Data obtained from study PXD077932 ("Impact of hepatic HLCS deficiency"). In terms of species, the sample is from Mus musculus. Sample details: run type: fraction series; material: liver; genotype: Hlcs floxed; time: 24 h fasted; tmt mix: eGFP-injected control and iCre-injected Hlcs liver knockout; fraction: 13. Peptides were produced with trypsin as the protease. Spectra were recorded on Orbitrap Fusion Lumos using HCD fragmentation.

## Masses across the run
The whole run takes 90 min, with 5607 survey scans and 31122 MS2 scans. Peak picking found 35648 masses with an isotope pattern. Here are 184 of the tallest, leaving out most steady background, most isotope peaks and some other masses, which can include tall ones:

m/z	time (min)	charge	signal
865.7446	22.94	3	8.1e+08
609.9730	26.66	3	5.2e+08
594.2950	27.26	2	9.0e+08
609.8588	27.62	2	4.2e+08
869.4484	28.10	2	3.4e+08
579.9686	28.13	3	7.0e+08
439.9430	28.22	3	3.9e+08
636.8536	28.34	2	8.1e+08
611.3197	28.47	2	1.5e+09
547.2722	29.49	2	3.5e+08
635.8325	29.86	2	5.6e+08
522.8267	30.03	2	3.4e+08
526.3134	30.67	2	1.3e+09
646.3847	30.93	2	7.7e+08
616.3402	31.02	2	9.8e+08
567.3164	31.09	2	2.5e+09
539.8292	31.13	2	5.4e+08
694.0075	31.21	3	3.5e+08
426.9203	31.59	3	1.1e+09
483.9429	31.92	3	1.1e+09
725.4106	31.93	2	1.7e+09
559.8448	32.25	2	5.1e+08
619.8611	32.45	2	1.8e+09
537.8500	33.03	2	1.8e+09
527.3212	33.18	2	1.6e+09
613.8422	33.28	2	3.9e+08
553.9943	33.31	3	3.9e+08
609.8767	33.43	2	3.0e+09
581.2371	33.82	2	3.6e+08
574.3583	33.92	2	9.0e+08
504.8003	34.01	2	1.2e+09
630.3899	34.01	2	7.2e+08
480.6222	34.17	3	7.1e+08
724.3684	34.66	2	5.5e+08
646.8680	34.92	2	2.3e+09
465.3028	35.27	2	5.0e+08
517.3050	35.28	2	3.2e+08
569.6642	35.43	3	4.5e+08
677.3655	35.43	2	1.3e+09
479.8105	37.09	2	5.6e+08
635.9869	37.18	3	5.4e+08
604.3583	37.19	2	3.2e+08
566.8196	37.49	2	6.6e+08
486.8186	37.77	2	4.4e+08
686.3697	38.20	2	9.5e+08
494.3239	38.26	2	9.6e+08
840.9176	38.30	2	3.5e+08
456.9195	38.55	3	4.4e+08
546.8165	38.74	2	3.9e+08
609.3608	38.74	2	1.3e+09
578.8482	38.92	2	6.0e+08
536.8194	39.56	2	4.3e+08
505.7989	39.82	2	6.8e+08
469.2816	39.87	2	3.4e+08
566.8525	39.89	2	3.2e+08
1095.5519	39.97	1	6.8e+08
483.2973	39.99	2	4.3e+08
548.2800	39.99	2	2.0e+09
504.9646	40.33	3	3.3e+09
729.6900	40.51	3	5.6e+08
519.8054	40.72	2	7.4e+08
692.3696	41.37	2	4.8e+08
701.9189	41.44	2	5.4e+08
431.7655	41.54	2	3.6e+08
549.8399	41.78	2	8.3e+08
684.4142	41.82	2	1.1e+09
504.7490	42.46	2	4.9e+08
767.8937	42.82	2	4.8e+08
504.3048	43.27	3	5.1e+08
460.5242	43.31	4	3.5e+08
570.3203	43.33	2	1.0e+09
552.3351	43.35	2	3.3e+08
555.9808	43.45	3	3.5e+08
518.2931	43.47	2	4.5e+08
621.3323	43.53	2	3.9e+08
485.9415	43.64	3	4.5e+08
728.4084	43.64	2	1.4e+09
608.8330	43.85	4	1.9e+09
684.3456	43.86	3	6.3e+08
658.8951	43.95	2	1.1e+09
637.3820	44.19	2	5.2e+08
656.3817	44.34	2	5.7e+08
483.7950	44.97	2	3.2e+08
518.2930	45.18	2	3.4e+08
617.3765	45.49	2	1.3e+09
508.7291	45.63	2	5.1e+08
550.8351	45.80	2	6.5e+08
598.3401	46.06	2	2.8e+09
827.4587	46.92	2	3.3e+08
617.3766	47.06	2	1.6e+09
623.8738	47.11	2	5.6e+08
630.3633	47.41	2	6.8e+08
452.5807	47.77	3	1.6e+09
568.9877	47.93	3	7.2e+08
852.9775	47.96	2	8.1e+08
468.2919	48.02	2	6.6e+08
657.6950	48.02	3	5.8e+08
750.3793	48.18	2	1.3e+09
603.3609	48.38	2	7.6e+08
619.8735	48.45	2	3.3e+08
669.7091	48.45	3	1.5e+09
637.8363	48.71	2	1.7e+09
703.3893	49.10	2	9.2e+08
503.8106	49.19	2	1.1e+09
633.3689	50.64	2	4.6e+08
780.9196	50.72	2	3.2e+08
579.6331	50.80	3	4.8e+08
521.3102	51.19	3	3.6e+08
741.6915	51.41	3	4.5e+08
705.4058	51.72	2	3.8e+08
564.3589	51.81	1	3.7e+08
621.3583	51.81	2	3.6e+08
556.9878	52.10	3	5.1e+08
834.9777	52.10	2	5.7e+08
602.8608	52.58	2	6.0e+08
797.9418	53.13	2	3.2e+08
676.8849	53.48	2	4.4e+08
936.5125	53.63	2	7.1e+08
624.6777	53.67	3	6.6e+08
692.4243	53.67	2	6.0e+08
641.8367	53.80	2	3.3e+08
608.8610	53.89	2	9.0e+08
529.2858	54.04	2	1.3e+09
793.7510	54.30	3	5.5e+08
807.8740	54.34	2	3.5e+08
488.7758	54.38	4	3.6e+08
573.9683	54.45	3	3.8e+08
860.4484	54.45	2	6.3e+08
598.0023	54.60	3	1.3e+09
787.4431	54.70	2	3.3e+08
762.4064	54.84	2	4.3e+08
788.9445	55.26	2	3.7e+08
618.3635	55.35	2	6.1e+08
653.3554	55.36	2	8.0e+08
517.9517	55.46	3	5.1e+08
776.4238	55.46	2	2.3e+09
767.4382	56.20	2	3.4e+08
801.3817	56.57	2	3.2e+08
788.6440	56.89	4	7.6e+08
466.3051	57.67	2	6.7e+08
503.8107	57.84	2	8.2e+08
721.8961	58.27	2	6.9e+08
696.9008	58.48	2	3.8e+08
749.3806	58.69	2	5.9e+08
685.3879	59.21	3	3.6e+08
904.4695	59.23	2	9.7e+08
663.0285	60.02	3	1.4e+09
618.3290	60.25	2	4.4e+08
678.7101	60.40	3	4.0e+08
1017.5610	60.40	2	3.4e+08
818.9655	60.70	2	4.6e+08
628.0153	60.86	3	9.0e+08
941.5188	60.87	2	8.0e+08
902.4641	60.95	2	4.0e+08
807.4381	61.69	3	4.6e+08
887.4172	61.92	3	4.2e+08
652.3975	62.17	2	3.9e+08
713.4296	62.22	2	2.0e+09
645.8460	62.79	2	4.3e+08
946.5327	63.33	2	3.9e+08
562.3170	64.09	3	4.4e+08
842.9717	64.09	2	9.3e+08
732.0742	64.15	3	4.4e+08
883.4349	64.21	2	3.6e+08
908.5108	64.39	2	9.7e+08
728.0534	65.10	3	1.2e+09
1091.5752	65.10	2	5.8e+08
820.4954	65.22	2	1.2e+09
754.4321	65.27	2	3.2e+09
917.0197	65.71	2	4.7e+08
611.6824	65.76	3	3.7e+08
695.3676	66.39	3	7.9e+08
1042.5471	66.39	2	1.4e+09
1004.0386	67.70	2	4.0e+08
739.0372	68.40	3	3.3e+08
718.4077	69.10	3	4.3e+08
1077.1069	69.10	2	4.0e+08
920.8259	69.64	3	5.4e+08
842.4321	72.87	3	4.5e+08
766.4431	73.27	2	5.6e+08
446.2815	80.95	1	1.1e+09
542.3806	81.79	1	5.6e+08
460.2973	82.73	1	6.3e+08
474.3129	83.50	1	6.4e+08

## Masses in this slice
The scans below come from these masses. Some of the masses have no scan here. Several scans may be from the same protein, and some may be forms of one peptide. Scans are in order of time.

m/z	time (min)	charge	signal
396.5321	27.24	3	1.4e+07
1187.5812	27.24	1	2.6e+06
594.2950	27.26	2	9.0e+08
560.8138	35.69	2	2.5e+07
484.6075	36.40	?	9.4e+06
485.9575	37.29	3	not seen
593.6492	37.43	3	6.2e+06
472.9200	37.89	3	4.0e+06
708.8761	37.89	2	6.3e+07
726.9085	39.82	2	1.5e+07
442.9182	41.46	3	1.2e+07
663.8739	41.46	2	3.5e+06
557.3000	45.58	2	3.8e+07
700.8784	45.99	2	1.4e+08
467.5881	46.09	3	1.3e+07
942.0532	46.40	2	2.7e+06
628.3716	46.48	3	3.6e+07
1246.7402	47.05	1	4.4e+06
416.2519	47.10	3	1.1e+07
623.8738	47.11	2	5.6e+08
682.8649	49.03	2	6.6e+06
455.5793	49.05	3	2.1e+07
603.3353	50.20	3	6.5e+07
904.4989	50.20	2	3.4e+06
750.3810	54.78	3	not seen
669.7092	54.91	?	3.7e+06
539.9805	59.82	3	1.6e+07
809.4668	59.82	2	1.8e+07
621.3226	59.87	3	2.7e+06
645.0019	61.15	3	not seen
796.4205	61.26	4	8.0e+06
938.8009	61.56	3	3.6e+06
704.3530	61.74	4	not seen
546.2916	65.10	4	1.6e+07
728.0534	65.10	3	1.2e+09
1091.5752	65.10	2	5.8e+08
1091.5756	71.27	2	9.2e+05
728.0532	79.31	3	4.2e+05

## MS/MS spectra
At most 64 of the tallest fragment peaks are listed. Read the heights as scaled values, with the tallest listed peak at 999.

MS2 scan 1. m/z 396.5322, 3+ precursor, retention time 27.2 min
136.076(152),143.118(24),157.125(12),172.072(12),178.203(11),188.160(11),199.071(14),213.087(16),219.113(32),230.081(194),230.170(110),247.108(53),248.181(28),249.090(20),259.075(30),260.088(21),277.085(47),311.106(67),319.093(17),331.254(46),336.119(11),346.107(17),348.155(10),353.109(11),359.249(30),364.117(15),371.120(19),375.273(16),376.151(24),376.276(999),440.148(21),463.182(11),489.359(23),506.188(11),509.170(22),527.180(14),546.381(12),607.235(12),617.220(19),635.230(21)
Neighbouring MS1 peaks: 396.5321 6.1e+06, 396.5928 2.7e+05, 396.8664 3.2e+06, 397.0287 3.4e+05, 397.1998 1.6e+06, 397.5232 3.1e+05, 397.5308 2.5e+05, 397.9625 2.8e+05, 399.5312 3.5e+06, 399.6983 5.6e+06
Ions assigned:
mz,ion
376.276,y1
489.359,y2
546.381,y3
311.106,b2
440.148,b3
527.180,b4
359.249,y1-NH3
247.108,b2-CH4SO
376.151,b3-CH4SO
463.182,b4-CH4SO
509.170,b4-H2O
635.230,b6-CH4SO
249.090,int(M[+15.9949]E-CO)
259.075,int(M[+15.9949]E-H2O)
260.088,int(SDG)
277.085,int(M[+15.9949]E)
346.107,int(M[+15.9949]ES-H2O)
364.117,int(M[+15.9949]ES)
136.076,imm Y
230.170,cleaved tag
Best match: YM[+15.9949]ESDGIK[+229.1629]
How sure: 99%
Protein: Carbamoyl-phosphate synthase [ammonia], mitochondrial (Cps1, Q8C196)

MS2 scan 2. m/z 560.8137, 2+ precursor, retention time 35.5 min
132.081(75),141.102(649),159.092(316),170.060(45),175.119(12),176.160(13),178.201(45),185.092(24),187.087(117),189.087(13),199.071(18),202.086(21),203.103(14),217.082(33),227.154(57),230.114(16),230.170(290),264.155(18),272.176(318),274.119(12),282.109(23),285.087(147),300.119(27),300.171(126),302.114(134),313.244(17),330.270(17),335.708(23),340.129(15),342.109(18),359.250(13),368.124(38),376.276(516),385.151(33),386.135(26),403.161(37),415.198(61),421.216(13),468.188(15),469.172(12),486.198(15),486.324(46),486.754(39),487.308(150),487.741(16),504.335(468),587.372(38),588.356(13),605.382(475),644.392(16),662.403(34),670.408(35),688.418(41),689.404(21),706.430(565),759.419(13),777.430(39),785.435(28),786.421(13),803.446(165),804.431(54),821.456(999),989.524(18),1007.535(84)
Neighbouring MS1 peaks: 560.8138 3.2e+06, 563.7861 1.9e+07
Ions assigned:
mz,ion
376.276,y1
504.335,y2
605.382,y3
706.430,y4
821.456,y5
1007.535,y6
300.171,b2
415.198,b3
359.250,y1-NH3
486.324,y2-H2O
487.308,y2-NH3
587.372,y3-H2O
588.356,y3-NH3
688.418,y4-H2O
689.404,y4-NH3
803.446,y5-H2O
804.431,y5-NH3
989.524,y6-H2O
272.176,a2
185.092,int(TT-H2O)
189.087,int(DT-CO)
199.071,int(DT-H2O)
203.103,int(TT)
217.082,int(DT)
230.114,int(TQ)
274.119,int(WD-CO)
302.114,int(WD)
385.151,int(WDT-H2O)
403.161,int(WDT)
159.092,imm W
230.170,cleaved tag
Best match: IWDTTQK[+229.1629]
How sure: 99%
Protein: WD repeat-containing protein 1 (Wdr1, O88342)

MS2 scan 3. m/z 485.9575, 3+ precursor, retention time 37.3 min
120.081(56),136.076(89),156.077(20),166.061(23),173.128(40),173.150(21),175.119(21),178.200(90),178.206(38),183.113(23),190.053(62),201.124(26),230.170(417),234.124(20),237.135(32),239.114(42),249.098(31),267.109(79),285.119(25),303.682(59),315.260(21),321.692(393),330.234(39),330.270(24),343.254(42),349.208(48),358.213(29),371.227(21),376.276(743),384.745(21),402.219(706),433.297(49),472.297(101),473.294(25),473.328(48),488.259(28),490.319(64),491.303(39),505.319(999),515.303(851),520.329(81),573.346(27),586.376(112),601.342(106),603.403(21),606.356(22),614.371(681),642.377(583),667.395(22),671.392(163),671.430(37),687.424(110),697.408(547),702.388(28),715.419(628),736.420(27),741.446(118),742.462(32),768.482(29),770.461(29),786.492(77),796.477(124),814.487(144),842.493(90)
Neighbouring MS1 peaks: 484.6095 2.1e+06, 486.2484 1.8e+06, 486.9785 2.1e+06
Ions assigned:
mz,ion
376.276,y1
505.319,y2
642.377,y3
321.692,y3^2
741.446,y4
371.227,y4^2
842.493,y5
402.219,b2
515.303,b3
614.371,b4
715.419,b5
814.487,b6
697.408,b5-H2O
796.477,b6-H2O
586.376,a4
687.424,a5
786.492,a6
173.128,int(VT-CO)
183.113,int(VT-H2O)
201.124,int(VT)
237.135,int(VH)
239.114,int(HE-CO)
249.098,int(HE-H2O)
267.109,int(HE)
230.170,cleaved tag
Best match: [+229.1629]-GDIVTVHEK[+229.1629]
How sure: 99%
Protein: Nostrin (Nostrin, Q6WKZ7)

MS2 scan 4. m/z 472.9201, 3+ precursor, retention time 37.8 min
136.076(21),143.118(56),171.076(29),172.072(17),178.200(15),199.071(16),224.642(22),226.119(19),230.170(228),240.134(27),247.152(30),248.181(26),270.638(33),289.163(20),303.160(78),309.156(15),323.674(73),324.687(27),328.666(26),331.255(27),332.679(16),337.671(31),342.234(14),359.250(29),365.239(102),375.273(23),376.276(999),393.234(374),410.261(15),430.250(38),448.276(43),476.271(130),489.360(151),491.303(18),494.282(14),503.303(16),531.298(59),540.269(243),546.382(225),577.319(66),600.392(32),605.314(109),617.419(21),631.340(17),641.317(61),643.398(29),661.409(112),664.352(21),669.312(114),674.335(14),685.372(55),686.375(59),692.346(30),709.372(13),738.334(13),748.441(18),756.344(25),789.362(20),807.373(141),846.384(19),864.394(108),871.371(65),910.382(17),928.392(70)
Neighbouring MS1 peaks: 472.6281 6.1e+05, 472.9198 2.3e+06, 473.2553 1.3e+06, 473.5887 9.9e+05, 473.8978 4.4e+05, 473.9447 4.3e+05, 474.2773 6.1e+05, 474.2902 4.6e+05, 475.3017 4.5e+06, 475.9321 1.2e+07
Compared with scan 1, this peptide measures about 229.16 Da heavier. Shared peaks include that scan's y1, y2 and y3. Moved by the same mass: scan 1's b2 to 540.269, b3 to 669.312, b4 to 756.344.
Ions assigned:
mz,ion
376.276,y1
489.360,y2
546.382,y3
661.409,y4
748.441,y5
393.234,b1
540.269,b2
669.312,b3
756.344,b4
871.371,b5
928.392,b6
359.250,y1-NH3
643.398,y4-H2O
476.271,b2-CH4SO
605.314,b3-CH4SO
692.346,b4-CH4SO
738.334,b4-H2O
807.373,b5-CH4SO
864.394,b6-CH4SO
910.382,b6-H2O
365.239,a1
641.317,a3
136.076,imm Y
230.170,cleaved tag
Best match: [+229.1629]-YM[+15.9949]ESDGIK[+229.1629]
How sure: 99%
Protein: Carbamoyl-phosphate synthase [ammonia], mitochondrial (Cps1, Q8C196)

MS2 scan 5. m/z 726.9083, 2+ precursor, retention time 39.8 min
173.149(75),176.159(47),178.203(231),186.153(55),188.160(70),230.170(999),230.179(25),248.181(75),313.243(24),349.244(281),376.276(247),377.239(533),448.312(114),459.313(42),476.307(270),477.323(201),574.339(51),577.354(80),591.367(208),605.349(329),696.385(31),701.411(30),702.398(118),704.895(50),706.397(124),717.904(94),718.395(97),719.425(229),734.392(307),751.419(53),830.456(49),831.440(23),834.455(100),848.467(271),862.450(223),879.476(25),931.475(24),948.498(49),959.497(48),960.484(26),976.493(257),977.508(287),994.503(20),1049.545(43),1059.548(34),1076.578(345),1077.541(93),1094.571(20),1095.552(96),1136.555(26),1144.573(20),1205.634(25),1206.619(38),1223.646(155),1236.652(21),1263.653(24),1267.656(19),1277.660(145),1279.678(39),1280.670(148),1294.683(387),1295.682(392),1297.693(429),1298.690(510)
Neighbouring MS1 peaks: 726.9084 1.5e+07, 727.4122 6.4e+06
Ions assigned:
mz,ion
376.276,y1
477.323,y2
591.367,y3
719.425,y4
848.467,y5
977.508,y6
1076.578,y7
377.239,b1
476.307,b2
605.349,b3
734.392,b4
862.450,b5
976.493,b6
1077.541,b7
459.313,y2-H2O
574.339,y3-NH3
701.411,y4-H2O
702.398,y4-NH3
830.456,y5-H2O
831.440,y5-NH3
959.497,y6-H2O
960.484,y6-NH3
349.244,a1
448.312,a2
577.354,a3
706.397,a4
834.455,a5
948.498,a6
1049.545,a7
717.904,precursor-H2O^2
718.395,precursor-NH3^2
230.170,cleaved tag
Best match: [+229.1629]-FVEEQNTK[+229.1629]
How sure: 99%
Protein: Synapse-associated protein 1 (Syap1, Q9D5V6)

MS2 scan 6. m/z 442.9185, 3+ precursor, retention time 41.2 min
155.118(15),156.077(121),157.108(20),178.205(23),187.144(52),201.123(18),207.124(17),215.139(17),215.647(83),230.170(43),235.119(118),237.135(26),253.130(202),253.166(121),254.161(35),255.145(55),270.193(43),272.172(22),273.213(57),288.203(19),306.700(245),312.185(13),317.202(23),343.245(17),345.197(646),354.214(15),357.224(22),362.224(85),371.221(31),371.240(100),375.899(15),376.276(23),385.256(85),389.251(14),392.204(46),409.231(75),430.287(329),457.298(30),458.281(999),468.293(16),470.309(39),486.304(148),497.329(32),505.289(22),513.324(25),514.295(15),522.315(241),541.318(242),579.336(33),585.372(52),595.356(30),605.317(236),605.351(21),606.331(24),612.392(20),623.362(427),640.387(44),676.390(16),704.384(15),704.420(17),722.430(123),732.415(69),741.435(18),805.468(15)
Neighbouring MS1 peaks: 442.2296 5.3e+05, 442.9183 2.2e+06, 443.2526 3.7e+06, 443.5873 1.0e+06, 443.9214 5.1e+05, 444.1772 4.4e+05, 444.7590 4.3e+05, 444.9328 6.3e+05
Ions assigned:
mz,ion
156.077,y1
253.130,y2
409.231,y3
522.315,y4
623.362,y5
312.185,y5^2
722.430,y6
345.197,b1
458.281,b2
605.317,b3
704.384,b4
235.119,y2-H2O
392.204,y3-NH3
505.289,y4-NH3
605.351,y5-H2O
606.331,y5-NH3
704.420,y6-H2O
805.468,y7-CH4SO
541.318,b3-CH4SO
640.387,b4-CH4SO
741.435,b5-CH4SO
317.202,a1
430.287,a2
676.390,a4
187.144,int(TI-CO)
201.123,int(VT)
215.139,int(TI)
254.161,int(RP)
270.193,int(IR)
371.240,int(TIR)
468.293,int(TIRP)
470.309,int(VTIR)
230.170,cleaved tag
Best match: [+229.1629]-DIM[+15.9949]VTIRPH
How sure: 99%
Protein: Electrogenic aspartate/glutamate antiporter SLC25A13, mitochondrial (Slc25a13, Q9QXX4)

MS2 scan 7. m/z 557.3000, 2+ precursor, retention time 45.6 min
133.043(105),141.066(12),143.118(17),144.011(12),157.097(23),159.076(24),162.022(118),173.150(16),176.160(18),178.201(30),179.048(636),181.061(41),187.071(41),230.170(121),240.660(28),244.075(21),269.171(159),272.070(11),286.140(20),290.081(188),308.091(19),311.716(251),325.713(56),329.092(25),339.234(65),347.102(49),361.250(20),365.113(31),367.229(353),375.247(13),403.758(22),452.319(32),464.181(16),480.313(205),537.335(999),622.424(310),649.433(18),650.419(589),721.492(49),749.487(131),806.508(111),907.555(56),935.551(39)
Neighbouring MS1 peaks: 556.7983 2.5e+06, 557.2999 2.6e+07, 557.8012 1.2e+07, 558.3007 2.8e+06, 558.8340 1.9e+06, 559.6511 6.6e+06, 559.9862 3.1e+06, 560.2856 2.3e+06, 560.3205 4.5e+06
Ions assigned:
mz,ion
179.048,y1
308.091,y2
365.113,y3
464.181,y4
367.229,b1
480.313,b2
537.335,b3
650.419,b4
325.713,b4^2
749.487,b5
375.247,b5^2
806.508,b6
403.758,b6^2
935.551,b7
290.081,y2-H2O
347.102,y3-H2O
339.234,a1
452.319,a2
622.424,a4
721.492,a5
907.555,a7
157.097,int(VG)
159.076,int(GE-CO)
187.071,int(GE)
286.140,int(VGE)
133.043,imm C(cam)
230.170,cleaved tag
Best match: [+229.1629]-HLGIVGEC[+57.0215]
How sure: 99%
Protein: Carbamoyl-phosphate synthase [ammonia], mitochondrial (Cps1, Q8C196) (or a close relative)

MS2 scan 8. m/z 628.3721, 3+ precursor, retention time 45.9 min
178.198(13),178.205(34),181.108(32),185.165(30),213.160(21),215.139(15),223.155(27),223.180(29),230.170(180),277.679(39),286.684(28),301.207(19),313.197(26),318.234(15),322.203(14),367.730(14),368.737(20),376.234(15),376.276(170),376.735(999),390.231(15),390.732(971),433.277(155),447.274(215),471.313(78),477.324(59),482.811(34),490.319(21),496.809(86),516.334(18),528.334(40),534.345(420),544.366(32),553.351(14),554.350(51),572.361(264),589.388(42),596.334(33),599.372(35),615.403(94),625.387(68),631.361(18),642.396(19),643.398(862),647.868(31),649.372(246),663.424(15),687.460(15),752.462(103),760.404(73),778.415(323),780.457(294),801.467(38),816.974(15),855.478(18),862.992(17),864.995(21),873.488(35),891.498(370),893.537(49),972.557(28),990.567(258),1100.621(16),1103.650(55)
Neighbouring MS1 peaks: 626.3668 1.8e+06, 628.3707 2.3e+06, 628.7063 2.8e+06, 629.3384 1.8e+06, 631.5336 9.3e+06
Ions assigned:
mz,ion
376.276,y1
477.324,y2
534.345,y3
649.372,y4
778.415,y5
891.498,y6
990.567,y7
1103.650,y8
301.207,b1
471.313,b2
572.361,b3
286.684,b3^2
643.398,b4
322.203,b4^2
780.457,b5
390.732,b5^2
893.537,b6
447.274,b6^2
496.809,b7^2
553.351,b8^2
516.334,y3-H2O
631.361,y4-H2O
760.404,y5-H2O
873.488,y6-H2O
972.557,y7-H2O
647.868,y10-NH3^2
554.350,b3-H2O
277.679,b3-H2O^2
625.387,b4-H2O
313.197,b4-H2O^2
544.366,a3
615.403,a4
752.462,a5
185.165,int(IV-CO)
213.160,int(IV)
230.170,cleaved tag
Best match: [+229.1629]-AK[+42.0106]TAHIVLEDGTK[+229.1629]
How sure: 90%
Protein: Carbamoyl-phosphate synthase [ammonia], mitochondrial (Cps1, Q8C196)

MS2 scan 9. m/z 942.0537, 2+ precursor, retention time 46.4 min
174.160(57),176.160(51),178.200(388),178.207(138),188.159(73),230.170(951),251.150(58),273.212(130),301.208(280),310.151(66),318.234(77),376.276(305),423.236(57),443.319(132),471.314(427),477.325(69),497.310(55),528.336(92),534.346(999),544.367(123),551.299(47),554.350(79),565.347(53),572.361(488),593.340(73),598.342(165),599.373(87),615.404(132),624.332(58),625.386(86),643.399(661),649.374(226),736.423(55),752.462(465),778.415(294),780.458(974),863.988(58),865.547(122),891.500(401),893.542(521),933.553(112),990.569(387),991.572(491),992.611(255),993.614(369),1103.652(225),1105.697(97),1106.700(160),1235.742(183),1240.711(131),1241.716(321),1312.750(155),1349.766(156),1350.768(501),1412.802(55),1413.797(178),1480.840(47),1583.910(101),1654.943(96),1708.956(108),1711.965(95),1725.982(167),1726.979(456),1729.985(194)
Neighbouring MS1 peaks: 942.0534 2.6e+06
The same neutral mass as scan 8, at another charge and at about the same time. Recurring here: scan 8's y1, y2, y3, y4, y5, y6, y7 and y8.
Ions assigned:
mz,ion
376.276,y1
477.325,y2
534.346,y3
649.374,y4
778.415,y5
891.500,y6
990.569,y7
1103.652,y8
1240.711,y9
1412.802,y11
301.208,b1
471.314,b2
572.361,b3
643.399,b4
780.458,b5
893.542,b6
992.611,b7
1105.697,b8
1349.766,b10
554.350,b3-H2O
625.386,b4-H2O
273.212,a1
443.319,a2
544.367,a3
615.404,a4
752.462,a5
865.547,a6
251.150,int(HI)
310.151,int(TAH)
423.236,int(TAHI)
230.170,cleaved tag
Best match: [+229.1629]-AK[+42.0106]TAHIVLEDGTK[+229.1629]
How sure: 90%
Protein: Carbamoyl-phosphate synthase [ammonia], mitochondrial (Cps1, Q8C196)

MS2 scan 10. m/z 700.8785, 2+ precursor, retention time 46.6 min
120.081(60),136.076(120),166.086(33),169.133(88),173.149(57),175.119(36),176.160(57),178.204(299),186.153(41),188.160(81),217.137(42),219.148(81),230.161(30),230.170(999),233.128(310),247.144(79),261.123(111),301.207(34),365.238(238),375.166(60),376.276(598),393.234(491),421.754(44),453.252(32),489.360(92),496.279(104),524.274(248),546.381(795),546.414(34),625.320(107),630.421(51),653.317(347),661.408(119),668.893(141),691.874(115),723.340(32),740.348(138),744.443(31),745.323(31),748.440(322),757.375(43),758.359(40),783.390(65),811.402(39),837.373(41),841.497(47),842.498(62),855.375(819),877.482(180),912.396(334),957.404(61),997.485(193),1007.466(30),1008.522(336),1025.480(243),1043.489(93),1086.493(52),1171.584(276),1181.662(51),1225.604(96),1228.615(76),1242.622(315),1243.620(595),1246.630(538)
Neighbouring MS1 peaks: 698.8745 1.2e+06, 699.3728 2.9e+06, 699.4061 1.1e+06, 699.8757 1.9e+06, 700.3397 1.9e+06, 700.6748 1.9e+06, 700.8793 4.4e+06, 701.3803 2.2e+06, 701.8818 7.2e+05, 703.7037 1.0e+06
Relative to scan 4, the neutral mass is about 16.00 Da lighter. Shared peaks include that scan's b1, y1, y2, y3, y4 and y5. Shifted by that mass: that scan's b2 to 524.274, b3 to 653.317, b4 to 740.348, b5 to 855.375, b6 to 912.396.
Ions assigned:
mz,ion
376.276,y1
489.360,y2
546.381,y3
661.408,y4
748.440,y5
877.482,y6
1008.522,y7
393.234,b1
524.274,b2
653.317,b3
740.348,b4
855.375,b5
912.396,b6
1025.480,b7
837.373,b5-H2O
1007.466,b7-H2O
365.238,a1
496.279,a2
625.320,a3
997.485,a7
691.874,precursor-H2O^2
136.076,imm Y
230.170,cleaved tag
Best match: [+229.1629]-YMESDGIK[+229.1629]
How sure: 99%
Protein: Carbamoyl-phosphate synthase [ammonia], mitochondrial (Cps1, Q8C196)

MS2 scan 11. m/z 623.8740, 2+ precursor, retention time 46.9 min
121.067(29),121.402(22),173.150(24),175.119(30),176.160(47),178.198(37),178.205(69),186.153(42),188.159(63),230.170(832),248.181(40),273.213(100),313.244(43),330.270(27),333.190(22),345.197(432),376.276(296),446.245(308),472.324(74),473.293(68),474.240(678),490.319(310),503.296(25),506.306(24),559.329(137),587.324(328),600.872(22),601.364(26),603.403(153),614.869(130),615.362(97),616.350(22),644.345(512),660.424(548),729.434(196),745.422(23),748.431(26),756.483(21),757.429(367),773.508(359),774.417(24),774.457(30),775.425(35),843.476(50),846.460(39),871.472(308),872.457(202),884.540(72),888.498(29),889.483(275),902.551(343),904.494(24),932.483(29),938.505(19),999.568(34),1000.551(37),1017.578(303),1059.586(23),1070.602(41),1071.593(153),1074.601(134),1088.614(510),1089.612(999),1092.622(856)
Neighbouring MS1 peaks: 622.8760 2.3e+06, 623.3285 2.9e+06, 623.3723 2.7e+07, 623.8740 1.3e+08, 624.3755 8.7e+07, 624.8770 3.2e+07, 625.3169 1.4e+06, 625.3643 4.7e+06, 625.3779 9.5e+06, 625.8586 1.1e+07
Ions assigned:
mz,ion
376.276,y1
490.319,y2
603.403,y3
660.424,y4
773.508,y5
902.551,y6
345.197,b1
474.240,b2
587.324,b3
644.345,b4
757.429,b5
871.472,b6
473.293,y2-NH3
756.483,y5-NH3
884.540,y6-H2O
446.245,a2
559.329,a3
616.350,a4
729.434,a5
843.476,a6
614.869,precursor-H2O^2
615.362,precursor-NH3^2
230.170,cleaved tag
Best match: [+229.1629]-DELGLNK[+229.1629]
How sure: 99%
Protein: Carbamoyl-phosphate synthase [ammonia], mitochondrial (Cps1, Q8C196)

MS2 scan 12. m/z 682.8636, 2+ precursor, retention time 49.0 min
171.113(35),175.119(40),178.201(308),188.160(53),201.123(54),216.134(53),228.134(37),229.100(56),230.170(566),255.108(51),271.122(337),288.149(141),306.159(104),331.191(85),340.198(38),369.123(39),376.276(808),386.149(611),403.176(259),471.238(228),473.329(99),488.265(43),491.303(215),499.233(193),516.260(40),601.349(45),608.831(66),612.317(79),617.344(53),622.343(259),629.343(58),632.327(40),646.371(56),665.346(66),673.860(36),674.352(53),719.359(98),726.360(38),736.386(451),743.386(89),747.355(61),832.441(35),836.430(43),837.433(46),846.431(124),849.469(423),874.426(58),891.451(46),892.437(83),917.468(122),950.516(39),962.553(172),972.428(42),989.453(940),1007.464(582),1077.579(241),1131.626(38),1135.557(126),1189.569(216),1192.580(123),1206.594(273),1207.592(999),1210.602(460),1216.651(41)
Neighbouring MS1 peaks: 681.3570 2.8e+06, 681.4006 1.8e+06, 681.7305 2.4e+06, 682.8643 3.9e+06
Ions assigned:
mz,ion
376.276,y1
491.303,y2
622.343,y3
736.386,y4
849.469,y5
962.553,y6
1077.579,y7
617.344,y8^2
288.149,b2
403.176,b3
516.260,b4
629.343,b5
743.386,b6
874.426,b7
989.453,b8
719.359,y4-NH3
832.441,y5-NH3
1216.651,y8-NH3
608.831,y8-NH3^2
271.122,b2-NH3
386.149,b3-NH3
499.233,b4-NH3
612.317,b5-NH3
726.360,b6-NH3
972.428,b8-NH3
488.265,a4
601.349,a5
846.431,a7
673.860,precursor-H2O^2
674.352,precursor-NH3^2
228.134,int(LN)
230.170,cleaved tag
Best match: MRDILNMDK[+229.1629]
How sure: 99%
Protein: Carbamoyl-phosphate synthase [ammonia], mitochondrial (Cps1, Q8C196)

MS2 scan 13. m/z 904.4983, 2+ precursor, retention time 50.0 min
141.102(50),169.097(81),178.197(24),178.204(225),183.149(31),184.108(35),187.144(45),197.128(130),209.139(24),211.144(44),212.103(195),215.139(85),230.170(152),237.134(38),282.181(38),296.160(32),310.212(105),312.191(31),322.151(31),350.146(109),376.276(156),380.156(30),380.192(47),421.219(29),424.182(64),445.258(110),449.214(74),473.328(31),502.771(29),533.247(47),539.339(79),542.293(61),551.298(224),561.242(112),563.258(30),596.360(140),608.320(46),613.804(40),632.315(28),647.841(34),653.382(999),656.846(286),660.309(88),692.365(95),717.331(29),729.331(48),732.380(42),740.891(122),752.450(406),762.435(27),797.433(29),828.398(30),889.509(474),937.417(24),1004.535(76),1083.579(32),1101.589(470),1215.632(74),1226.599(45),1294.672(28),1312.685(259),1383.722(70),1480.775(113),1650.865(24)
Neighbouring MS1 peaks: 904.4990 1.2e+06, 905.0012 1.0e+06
Ions assigned:
mz,ion
376.276,y1
539.339,y2
596.360,y3
653.382,y4
752.450,y5
889.509,y6
1004.535,y7
502.771,y7^2
1101.589,y8
551.298,y8^2
1215.632,y9
608.320,y9^2
1312.685,y10
656.846,y10^2
1383.722,y11
692.365,y11^2
1480.775,y12
740.891,y12^2
797.433,y13^2
215.139,b2
1083.579,y8-H2O
542.293,y8-H2O^2
1294.672,y10-H2O
647.841,y10-H2O^2
732.380,y12-NH3^2
197.128,b2-H2O
310.212,b3-H2O
187.144,a2
141.102,int(PA-CO)
169.097,int(PA)
183.149,int(LP-CO)
184.108,int(PN-CO)
209.139,int(HV-CO)
211.144,int(LP)
212.103,int(PN)
237.134,int(HV)
282.181,int(LPA)
312.191,int(TLP)
350.146,int(PDH)
380.192,int(PAPN)
424.182,int(PNPD)
449.214,int(PDHV)
561.242,int(PNPDH)
563.258,int(PDHVGG)
660.309,int(PNPDHV)
230.170,cleaved tag
Best match: ITLPAPNPDHVGGYK[+229.1629]
How sure: 99%
Protein: Electrogenic aspartate/glutamate antiporter SLC25A13, mitochondrial (Slc25a13, Q9QXX4)

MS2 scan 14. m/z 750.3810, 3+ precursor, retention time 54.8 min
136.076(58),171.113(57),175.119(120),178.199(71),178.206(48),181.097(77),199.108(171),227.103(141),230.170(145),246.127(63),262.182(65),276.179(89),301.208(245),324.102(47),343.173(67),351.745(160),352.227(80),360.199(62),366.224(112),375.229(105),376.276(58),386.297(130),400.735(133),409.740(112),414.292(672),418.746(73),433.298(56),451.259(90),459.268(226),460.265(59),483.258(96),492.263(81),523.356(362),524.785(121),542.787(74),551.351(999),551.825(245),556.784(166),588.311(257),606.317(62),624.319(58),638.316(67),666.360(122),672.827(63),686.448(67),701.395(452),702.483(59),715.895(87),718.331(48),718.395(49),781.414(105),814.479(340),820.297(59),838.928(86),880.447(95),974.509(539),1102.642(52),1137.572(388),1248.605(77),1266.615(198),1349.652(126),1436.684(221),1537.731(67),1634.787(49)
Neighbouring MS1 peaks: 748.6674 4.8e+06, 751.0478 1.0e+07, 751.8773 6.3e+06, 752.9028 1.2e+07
Ions assigned:
mz,ion
175.119,y1
360.199,y3
459.268,y4
588.311,y5
701.395,y6
814.479,y7
974.509,y8
1137.572,y9
1266.615,y10
301.208,b1
414.292,b2
551.351,b3
276.179,b3^2
375.229,b5^2
418.746,b6^2
492.263,b7^2
556.784,b8^2
638.316,b9^2
718.331,b10^2
343.173,y3-NH3
1248.605,y10-H2O
1349.652,y11-CH4SO
1436.684,y12-CH4SO
1537.731,y13-CH4SO
1634.787,y14-CH4SO
366.224,b5-H2O^2
409.740,b6-H2O^2
483.258,b7-H2O^2
386.297,a2
523.356,a3
171.113,int(PT-CO)
181.097,int(PT-H2O)
199.108,int(PT)
324.102,int(YC[+57.0215])
136.076,imm Y
230.170,cleaved tag
Best match: [+229.1629]-ALHPTSM[+15.9949]EYC[+57.0215]IIEVNAR
How sure: 99%
Protein: Carbamoyl-phosphate synthase [ammonia], mitochondrial (Cps1, Q8C196)

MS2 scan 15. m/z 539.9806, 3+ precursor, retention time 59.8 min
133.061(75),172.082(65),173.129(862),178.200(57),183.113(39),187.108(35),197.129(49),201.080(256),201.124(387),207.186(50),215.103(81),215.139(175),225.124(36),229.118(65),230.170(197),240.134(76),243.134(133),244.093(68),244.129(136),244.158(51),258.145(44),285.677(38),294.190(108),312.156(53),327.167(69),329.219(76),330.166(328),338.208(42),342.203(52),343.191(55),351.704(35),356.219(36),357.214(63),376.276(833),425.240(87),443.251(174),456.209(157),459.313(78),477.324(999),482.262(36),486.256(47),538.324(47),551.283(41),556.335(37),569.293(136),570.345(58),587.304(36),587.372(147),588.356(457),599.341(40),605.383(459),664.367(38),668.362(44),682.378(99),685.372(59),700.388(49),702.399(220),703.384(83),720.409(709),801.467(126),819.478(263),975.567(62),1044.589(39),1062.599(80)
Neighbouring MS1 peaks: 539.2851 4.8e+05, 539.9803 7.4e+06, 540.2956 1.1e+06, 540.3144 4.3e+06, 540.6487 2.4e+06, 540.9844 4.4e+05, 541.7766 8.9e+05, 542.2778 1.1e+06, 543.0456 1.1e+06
Ions assigned:
mz,ion
376.276,y1
477.324,y2
605.383,y3
720.409,y4
819.478,y5
975.567,y7
1062.599,y8
201.124,b2
330.166,b3
443.251,b4
556.335,b5
700.388,b7
459.313,y2-H2O
587.372,y3-H2O
294.190,y3-H2O^2
702.399,y4-H2O
703.384,y4-NH3
351.704,y4-H2O^2
801.467,y5-H2O
1044.589,y8-H2O
183.113,b2-H2O
312.156,b3-H2O
425.240,b4-H2O
538.324,b5-H2O
682.378,b7-H2O
173.129,a2
187.108,int(VD-CO)
215.103,int(VD)
215.139,int(EL-CO)
225.124,int(EL-H2O)
229.118,int(VE)
240.134,int(LSG-H2O)
243.134,int(EL)
244.093,int(DQ)
244.129,int(SGV)
258.145,int(LSG)
338.208,int(ELL-H2O)
342.203,int(VEL)
356.219,int(ELL)
357.214,int(LSGV)
230.170,cleaved tag
Best match: TVELLSGVVDQTK[+229.1629]
How sure: 99%
Protein: Electrogenic aspartate/glutamate antiporter SLC25A13, mitochondrial (Slc25a13, Q9QXX4)

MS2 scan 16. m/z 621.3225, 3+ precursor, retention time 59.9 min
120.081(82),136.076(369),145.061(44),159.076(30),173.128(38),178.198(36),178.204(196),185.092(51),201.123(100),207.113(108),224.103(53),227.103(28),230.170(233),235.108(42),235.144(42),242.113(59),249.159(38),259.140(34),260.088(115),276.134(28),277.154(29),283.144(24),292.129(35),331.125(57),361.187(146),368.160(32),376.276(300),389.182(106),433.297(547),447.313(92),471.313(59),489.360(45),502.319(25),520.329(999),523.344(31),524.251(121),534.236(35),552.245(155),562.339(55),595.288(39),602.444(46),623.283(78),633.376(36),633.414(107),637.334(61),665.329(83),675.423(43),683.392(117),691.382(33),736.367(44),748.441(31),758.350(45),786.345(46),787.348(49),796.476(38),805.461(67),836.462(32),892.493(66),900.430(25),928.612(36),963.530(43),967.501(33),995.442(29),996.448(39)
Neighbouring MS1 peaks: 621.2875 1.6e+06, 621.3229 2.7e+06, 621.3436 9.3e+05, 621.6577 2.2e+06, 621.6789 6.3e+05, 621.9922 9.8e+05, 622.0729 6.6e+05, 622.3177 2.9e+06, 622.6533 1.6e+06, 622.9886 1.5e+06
Ions assigned:
mz,ion
376.276,y1
433.297,y2
520.329,y3
633.414,y4
748.441,y5
805.461,y6
892.493,y7
963.530,y8
235.108,b2
623.283,b6
786.345,b7
502.319,y3-H2O
207.113,a2
595.288,a6
758.350,a7
145.061,int(SG)
159.076,int(AS)
173.128,int(IS-CO)
185.092,int(PS)
201.123,int(IS)
224.103,int(PSG-H2O)
242.113,int(PSG)
249.159,int(YI-CO)
260.088,int(SGD)
277.154,int(YI)
292.129,int(SGF)
331.125,int(ASGD)
368.160,int(GFY)
389.182,int(PSGF)
552.245,int(PSGFY)
665.329,int(PSGFYI)
120.081,imm F
136.076,imm Y
230.170,cleaved tag
Best match: YAPSGFYIASGDISGK[+229.1629]
How sure: 99%
Protein: WD repeat-containing protein 1 (Wdr1, O88342)

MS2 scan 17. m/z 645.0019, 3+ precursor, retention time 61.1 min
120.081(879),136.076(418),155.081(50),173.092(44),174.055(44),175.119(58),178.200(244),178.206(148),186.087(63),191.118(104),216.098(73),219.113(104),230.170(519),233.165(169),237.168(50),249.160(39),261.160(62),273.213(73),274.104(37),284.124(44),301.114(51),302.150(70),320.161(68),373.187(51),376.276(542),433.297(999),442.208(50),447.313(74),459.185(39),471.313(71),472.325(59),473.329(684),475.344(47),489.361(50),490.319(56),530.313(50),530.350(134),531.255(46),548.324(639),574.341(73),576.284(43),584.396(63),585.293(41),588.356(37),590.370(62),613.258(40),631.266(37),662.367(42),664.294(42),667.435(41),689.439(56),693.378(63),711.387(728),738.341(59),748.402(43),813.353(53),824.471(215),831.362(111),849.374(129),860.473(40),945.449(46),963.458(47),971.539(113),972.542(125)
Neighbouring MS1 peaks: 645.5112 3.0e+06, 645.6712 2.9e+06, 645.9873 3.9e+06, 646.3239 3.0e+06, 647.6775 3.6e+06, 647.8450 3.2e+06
Ions assigned:
mz,ion
376.276,y1
433.297,y2
548.324,y3
711.387,y4
824.471,y5
971.539,y6
219.113,b2
320.161,b3
664.294,b7
849.374,b9
530.313,y3-H2O
693.378,y4-H2O
302.150,b3-H2O
373.187,b4-H2O
531.255,b6-H2O
831.362,b9-H2O
191.118,a2
155.081,int(AT-H2O)
173.092,int(AT)
186.087,int(GQ)
233.165,int(IF-CO)
261.160,int(IF)
274.104,int(SAD)
301.114,int(DGQ)
120.081,imm F
136.076,imm Y
230.170,cleaved tag
972.542,y6 13C
Best match: FATASADGQIFIYDGK[+229.1629]
How sure: 99%
Protein: WD repeat-containing protein 1 (Wdr1, O88342)

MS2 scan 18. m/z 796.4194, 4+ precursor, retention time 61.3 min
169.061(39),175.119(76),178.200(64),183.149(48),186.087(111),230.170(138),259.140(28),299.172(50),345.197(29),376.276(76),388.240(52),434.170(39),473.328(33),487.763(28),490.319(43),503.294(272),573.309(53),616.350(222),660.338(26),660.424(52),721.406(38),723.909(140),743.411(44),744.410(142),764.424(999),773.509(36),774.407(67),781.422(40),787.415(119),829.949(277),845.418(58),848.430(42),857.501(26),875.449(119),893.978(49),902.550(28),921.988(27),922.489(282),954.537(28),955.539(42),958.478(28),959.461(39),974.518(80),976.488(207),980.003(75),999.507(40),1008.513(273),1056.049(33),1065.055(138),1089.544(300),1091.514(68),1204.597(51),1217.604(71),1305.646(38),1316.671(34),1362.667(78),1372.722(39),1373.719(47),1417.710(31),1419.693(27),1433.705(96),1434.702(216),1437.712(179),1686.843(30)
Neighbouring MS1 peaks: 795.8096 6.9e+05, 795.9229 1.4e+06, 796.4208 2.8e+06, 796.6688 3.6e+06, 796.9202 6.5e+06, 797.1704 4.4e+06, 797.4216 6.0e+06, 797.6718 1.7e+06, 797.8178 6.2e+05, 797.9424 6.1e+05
Relative to scan 11, the neutral mass is about 1935.92 Da heavier. Shared peaks include that scan's y1, y2, y4, y5 and y6.
Ions assigned:
mz,ion
376.276,y1
490.319,y2
660.424,y4
773.509,y5
902.550,y6
723.909,y11^2
781.422,y12^2
829.949,y13^2
893.978,y15^2
922.489,y16^2
186.087,b2
299.172,b3
660.338,b6
845.418,b8
999.507,y18-NH3^2
1056.049,y19-NH3^2
169.061,b2-NH3
434.170,int(TM[+15.9949]AN)
230.170,cleaved tag
Best match: GQILTM[+15.9949]ANPIIGNGGAPDTTARDELGLNK[+229.1629]
How sure: 99%
Protein: Carbamoyl-phosphate synthase [ammonia], mitochondrial (Cps1, Q8C196)

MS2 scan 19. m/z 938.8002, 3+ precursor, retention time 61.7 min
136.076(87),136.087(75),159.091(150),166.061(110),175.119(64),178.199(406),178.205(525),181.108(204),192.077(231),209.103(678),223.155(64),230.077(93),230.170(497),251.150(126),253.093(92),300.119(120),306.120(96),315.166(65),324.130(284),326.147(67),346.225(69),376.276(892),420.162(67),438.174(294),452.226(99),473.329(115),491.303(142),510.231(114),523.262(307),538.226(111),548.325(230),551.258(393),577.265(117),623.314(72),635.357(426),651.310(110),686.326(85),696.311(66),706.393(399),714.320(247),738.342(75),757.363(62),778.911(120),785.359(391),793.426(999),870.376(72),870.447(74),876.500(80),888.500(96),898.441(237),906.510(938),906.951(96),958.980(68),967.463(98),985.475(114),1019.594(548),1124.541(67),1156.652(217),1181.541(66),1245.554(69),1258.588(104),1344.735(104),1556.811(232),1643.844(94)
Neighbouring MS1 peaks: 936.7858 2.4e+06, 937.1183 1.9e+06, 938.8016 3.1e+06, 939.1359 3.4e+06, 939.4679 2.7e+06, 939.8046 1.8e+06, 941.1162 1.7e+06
Ions assigned:
mz,ion
376.276,y1
491.303,y2
548.325,y3
635.357,y4
706.393,y5
793.426,y6
906.510,y7
1019.594,y8
1156.652,y9
1344.735,y11
1556.811,y13
778.911,y13^2
1643.844,y14
958.980,y16^2
209.103,b2
324.130,b3
438.174,b5
551.258,b6
714.320,b7
785.359,b8
898.441,b9
985.475,b10
1258.588,b12
888.500,y7-H2O
906.951,y15-NH3^2
306.120,b3-H2O
420.162,b5-H2O
696.311,b7-H2O
967.463,b10-H2O
181.108,a2
523.262,a6
686.326,a7
757.363,a8
870.447,a9
223.155,int(HL-CO)
230.077,int(DGG)
251.150,int(HL)
253.093,int(HD)
300.119,int(SPD)
326.147,int(STH)
538.226,int(PDSTH)
651.310,int(PDSTHL)
136.076,imm Y
159.091,imm W
230.170,cleaved tag
Best match: AHDGGIYAISWSPDSTHLLSASGDK[+229.1629]
How sure: 99%
Protein: WD repeat-containing protein 1 (Wdr1, O88342)

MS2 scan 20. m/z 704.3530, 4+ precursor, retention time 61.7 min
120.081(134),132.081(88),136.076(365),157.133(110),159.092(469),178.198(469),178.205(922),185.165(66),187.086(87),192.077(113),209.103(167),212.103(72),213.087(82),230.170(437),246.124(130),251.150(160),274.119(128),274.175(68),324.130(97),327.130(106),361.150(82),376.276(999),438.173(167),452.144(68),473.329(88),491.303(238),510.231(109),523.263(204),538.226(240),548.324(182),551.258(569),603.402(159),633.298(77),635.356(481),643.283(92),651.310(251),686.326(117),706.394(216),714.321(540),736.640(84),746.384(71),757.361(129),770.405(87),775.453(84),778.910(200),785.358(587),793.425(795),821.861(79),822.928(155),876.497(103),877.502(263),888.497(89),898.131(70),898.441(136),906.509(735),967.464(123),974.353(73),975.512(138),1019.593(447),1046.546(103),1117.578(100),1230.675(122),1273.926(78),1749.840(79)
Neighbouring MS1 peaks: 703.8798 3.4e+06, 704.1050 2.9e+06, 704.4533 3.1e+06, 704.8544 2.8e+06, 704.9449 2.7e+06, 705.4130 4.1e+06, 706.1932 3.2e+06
Same neutral mass as scan 19, at another charge and at about the same time. The peaks in common include that scan's y2, y3, y4, y5, y6, y7, y8 and y13^2.
Ions assigned:
mz,ion
376.276,y1
491.303,y2
548.324,y3
635.356,y4
706.394,y5
793.425,y6
906.509,y7
1019.593,y8
778.910,y13^2
209.103,b2
324.130,b3
438.173,b5
551.258,b6
714.321,b7
785.358,b8
898.441,b9
888.497,y7-H2O
967.464,b10-H2O
523.263,a6
686.326,a7
757.361,a8
213.087,int(PD)
246.124,int(SW-CO)
251.150,int(HL)
274.119,int(SW)
361.150,int(SWS)
538.226,int(PDSTH)
651.310,int(PDSTHL)
136.076,imm Y
159.092,imm W
230.170,cleaved tag
Best match: AHDGGIYAISWSPDSTHLLSASGDK[+229.1629]
How sure: 99%
Protein: WD repeat-containing protein 1 (Wdr1, O88342)

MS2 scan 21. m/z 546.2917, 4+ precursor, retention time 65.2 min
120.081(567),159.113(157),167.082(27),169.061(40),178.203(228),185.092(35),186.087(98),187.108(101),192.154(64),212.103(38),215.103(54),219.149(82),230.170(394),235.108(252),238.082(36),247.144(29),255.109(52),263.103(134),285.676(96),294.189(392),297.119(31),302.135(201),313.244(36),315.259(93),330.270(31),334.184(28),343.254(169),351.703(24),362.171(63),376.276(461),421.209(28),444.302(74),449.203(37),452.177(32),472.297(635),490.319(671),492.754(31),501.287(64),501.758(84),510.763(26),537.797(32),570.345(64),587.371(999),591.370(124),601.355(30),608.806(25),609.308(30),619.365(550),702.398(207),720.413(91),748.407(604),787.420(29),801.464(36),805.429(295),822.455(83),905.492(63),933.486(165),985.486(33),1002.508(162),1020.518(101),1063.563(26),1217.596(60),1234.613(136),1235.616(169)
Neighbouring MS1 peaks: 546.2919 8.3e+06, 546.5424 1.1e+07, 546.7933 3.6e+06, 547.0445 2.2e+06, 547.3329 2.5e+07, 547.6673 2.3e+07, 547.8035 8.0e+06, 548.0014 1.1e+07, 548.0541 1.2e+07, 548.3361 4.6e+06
Ions assigned:
mz,ion
376.276,y1
490.319,y2
587.371,y3
294.189,y3^2
702.398,y4
351.703,y4^2
801.464,y5
1063.563,y7
343.254,b1
472.297,b2
619.365,b3
748.407,b4
805.429,b5
933.486,b6
1020.518,b7
1234.613,b9
570.345,y3-NH3
285.676,y3-NH3^2
601.355,b3-H2O
787.420,b5-H2O
1002.508,b7-H2O
1217.596,b9-NH3
315.259,a1
444.302,a2
591.370,a3
720.413,a4
905.492,a6
159.113,int(SV-CO)
186.087,int(GQ)
187.108,int(SV)
212.103,int(PN)
215.103,int(VD)
219.149,int(FV-CO)
235.108,int(DF-CO)
247.144,int(FV)
263.103,int(DF)
302.135,int(SVD)
362.171,int(VDF)
449.203,int(SVDF)
120.081,imm F
230.170,cleaved tag
1235.616,b9 13C
Best match: [+229.1629]-IEFEGQSVDFVDPNK[+229.1629]
How sure: 99%
Protein: Carbamoyl-phosphate synthase [ammonia], mitochondrial (Cps1, Q8C196)

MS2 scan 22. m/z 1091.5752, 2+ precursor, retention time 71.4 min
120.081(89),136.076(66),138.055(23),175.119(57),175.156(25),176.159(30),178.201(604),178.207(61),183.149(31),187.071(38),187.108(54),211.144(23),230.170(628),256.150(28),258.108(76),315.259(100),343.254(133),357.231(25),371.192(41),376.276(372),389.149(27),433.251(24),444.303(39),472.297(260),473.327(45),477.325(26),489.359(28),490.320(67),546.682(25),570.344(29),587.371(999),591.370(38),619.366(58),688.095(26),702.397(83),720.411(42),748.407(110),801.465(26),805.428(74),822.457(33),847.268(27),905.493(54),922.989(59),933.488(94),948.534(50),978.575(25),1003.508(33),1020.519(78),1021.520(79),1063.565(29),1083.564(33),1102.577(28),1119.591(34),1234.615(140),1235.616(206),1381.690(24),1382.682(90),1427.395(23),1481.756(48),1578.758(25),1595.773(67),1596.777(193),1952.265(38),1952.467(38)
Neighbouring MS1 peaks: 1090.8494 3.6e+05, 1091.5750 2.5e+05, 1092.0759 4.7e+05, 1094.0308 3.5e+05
Same neutral mass as scan 21, in a different charge state, but 6 min later. Shared peaks include scan 21's b7, b9, y1, y2, y3, y4, y5 and y7.
Ions assigned:
mz,ion
376.276,y1
490.320,y2
587.371,y3
702.397,y4
801.465,y5
948.534,y6
1063.565,y7
343.254,b1
472.297,b2
619.366,b3
748.407,b4
805.428,b5
933.488,b6
1020.519,b7
1119.591,b8
1234.615,b9
1381.690,b10
1595.773,b12
570.344,y3-NH3
1578.758,b12-NH3
315.259,a1
444.303,a2
591.370,a3
720.411,a4
905.493,a6
187.071,int(EG)
187.108,int(SV)
120.081,imm F
230.170,cleaved tag
1021.520,b7 13C
1235.616,b9 13C
Best match: [+229.1629]-IEFEGQSVDFVDPNK[+229.1629]
How sure: 99%
Protein: Carbamoyl-phosphate synthase [ammonia], mitochondrial (Cps1, Q8C196)

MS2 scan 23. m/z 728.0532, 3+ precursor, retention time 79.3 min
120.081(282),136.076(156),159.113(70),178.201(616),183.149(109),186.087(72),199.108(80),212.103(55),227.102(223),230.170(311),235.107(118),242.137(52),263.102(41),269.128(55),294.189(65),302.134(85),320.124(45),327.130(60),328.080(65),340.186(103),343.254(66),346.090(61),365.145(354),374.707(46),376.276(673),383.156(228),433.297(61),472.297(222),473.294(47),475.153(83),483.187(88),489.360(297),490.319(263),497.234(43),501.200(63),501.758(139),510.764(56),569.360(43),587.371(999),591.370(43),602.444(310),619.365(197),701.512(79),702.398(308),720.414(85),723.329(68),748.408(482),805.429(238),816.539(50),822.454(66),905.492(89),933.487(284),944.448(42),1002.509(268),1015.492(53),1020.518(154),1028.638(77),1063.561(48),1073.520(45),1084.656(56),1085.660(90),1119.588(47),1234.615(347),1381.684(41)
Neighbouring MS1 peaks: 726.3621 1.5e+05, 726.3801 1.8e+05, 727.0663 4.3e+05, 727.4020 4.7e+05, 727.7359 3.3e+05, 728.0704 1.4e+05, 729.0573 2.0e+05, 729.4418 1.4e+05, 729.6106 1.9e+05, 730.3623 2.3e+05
Same neutral mass as scan 21, in a different charge state, but 14 min later. Recurring here: scan 21's b7, b9, y1, y2, y3, y3^2, y4 and y7.
Ions assigned:
mz,ion
376.276,y1
490.319,y2
587.371,y3
294.189,y3^2
702.398,y4
1063.561,y7
343.254,b1
472.297,b2
619.365,b3
748.408,b4
805.429,b5
933.487,b6
1020.518,b7
1119.588,b8
1234.615,b9
1381.684,b10
473.294,y2-NH3
569.360,y3-H2O
1002.509,b7-H2O
591.370,a3
720.414,a4
905.492,a6
186.087,int(GQ)
212.103,int(PN)
235.107,int(DF-CO)
263.102,int(DF)
302.134,int(SVD)
327.130,int(DPN)
120.081,imm F
230.170,cleaved tag
Best match: [+229.1629]-IEFEGQSVDFVDPNK[+229.1629]
How sure: 99%
Protein: Carbamoyl-phosphate synthase [ammonia], mitochondrial (Cps1, Q8C196)

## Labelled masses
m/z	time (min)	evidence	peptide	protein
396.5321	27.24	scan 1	YM[+15.9949]ESDGIK[+229.1629]	Cps1
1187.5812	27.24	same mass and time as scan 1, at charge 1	YM[+15.9949]ESDGIK[+229.1629]	Cps1
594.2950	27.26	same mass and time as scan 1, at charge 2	YM[+15.9949]ESDGIK[+229.1629]	Cps1
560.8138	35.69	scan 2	IWDTTQK[+229.1629]	Wdr1
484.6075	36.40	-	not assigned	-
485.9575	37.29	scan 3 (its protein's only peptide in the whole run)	[+229.1629]-GDIVTVHEK[+229.1629]	Nostrin (rests on one peptide)
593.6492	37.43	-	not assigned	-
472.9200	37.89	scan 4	[+229.1629]-YM[+15.9949]ESDGIK[+229.1629]	Cps1
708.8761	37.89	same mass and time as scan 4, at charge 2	[+229.1629]-YM[+15.9949]ESDGIK[+229.1629]	Cps1
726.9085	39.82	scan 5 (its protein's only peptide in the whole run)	[+229.1629]-FVEEQNTK[+229.1629]	Syap1 (rests on one peptide)
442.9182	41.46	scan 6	[+229.1629]-DIM[+15.9949]VTIRPH	Slc25a13
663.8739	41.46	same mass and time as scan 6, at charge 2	[+229.1629]-DIM[+15.9949]VTIRPH	Slc25a13
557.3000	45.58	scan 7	[+229.1629]-HLGIVGEC[+57.0215]	Cps1 (or a close relative)
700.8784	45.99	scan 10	[+229.1629]-YMESDGIK[+229.1629]	Cps1
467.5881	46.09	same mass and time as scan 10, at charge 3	[+229.1629]-YMESDGIK[+229.1629]	Cps1
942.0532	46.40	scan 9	[+229.1629]-AK[+42.0106]TAHIVLEDGTK[+229.1629]	Cps1
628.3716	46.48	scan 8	[+229.1629]-AK[+42.0106]TAHIVLEDGTK[+229.1629]	Cps1
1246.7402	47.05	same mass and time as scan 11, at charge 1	[+229.1629]-DELGLNK[+229.1629]	Cps1
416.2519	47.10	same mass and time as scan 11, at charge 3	[+229.1629]-DELGLNK[+229.1629]	Cps1
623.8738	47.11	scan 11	[+229.1629]-DELGLNK[+229.1629]	Cps1
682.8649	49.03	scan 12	MRDILNMDK[+229.1629]	Cps1
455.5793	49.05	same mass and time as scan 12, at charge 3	MRDILNMDK[+229.1629]	Cps1
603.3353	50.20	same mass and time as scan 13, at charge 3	ITLPAPNPDHVGGYK[+229.1629]	Slc25a13
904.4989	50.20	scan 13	ITLPAPNPDHVGGYK[+229.1629]	Slc25a13
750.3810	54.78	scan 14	[+229.1629]-ALHPTSM[+15.9949]EYC[+57.0215]IIEVNAR	Cps1
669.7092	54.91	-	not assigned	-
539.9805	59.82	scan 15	TVELLSGVVDQTK[+229.1629]	Slc25a13
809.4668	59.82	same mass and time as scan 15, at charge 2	TVELLSGVVDQTK[+229.1629]	Slc25a13
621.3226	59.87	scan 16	YAPSGFYIASGDISGK[+229.1629]	Wdr1
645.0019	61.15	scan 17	FATASADGQIFIYDGK[+229.1629]	Wdr1
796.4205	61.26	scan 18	GQILTM[+15.9949]ANPIIGNGGAPDTTARDELGLNK[+229.1629]	Cps1
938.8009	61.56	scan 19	AHDGGIYAISWSPDSTHLLSASGDK[+229.1629]	Wdr1
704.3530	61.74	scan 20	AHDGGIYAISWSPDSTHLLSASGDK[+229.1629]	Wdr1
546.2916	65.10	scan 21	[+229.1629]-IEFEGQSVDFVDPNK[+229.1629]	Cps1
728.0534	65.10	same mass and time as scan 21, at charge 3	[+229.1629]-IEFEGQSVDFVDPNK[+229.1629]	Cps1
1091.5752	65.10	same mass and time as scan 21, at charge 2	[+229.1629]-IEFEGQSVDFVDPNK[+229.1629]	Cps1
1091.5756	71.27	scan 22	[+229.1629]-IEFEGQSVDFVDPNK[+229.1629]	Cps1
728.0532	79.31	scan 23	[+229.1629]-IEFEGQSVDFVDPNK[+229.1629]	Cps1

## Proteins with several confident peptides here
- Scans 1, 4, 7, 8, 9, 10, 11, 12, 14, 18, 21, 22 and 23: 8 peptides of Carbamoyl-phosphate synthase [ammonia], mitochondrial (Cps1, Q8C196). These scans cover residues 43-55, 91-127, 183-197, 690-697, 702-718 and 881-889 of its 1500 residues. 1 of the peptides could also come from a close relative.
- Scans 2, 16, 17, 19 and 20: 4 peptides of WD repeat-containing protein 1 (Wdr1, O88342). These scans cover residues 66-81, 84-90, 204-219 and 232-256 of its 606 residues.
- Scans 6, 13 and 15: 3 peptides of Electrogenic aspartate/glutamate antiporter SLC25A13, mitochondrial (Slc25a13, Q9QXX4). These scans cover residues 57-69, 185-193 and 628-642 of its 676 residues.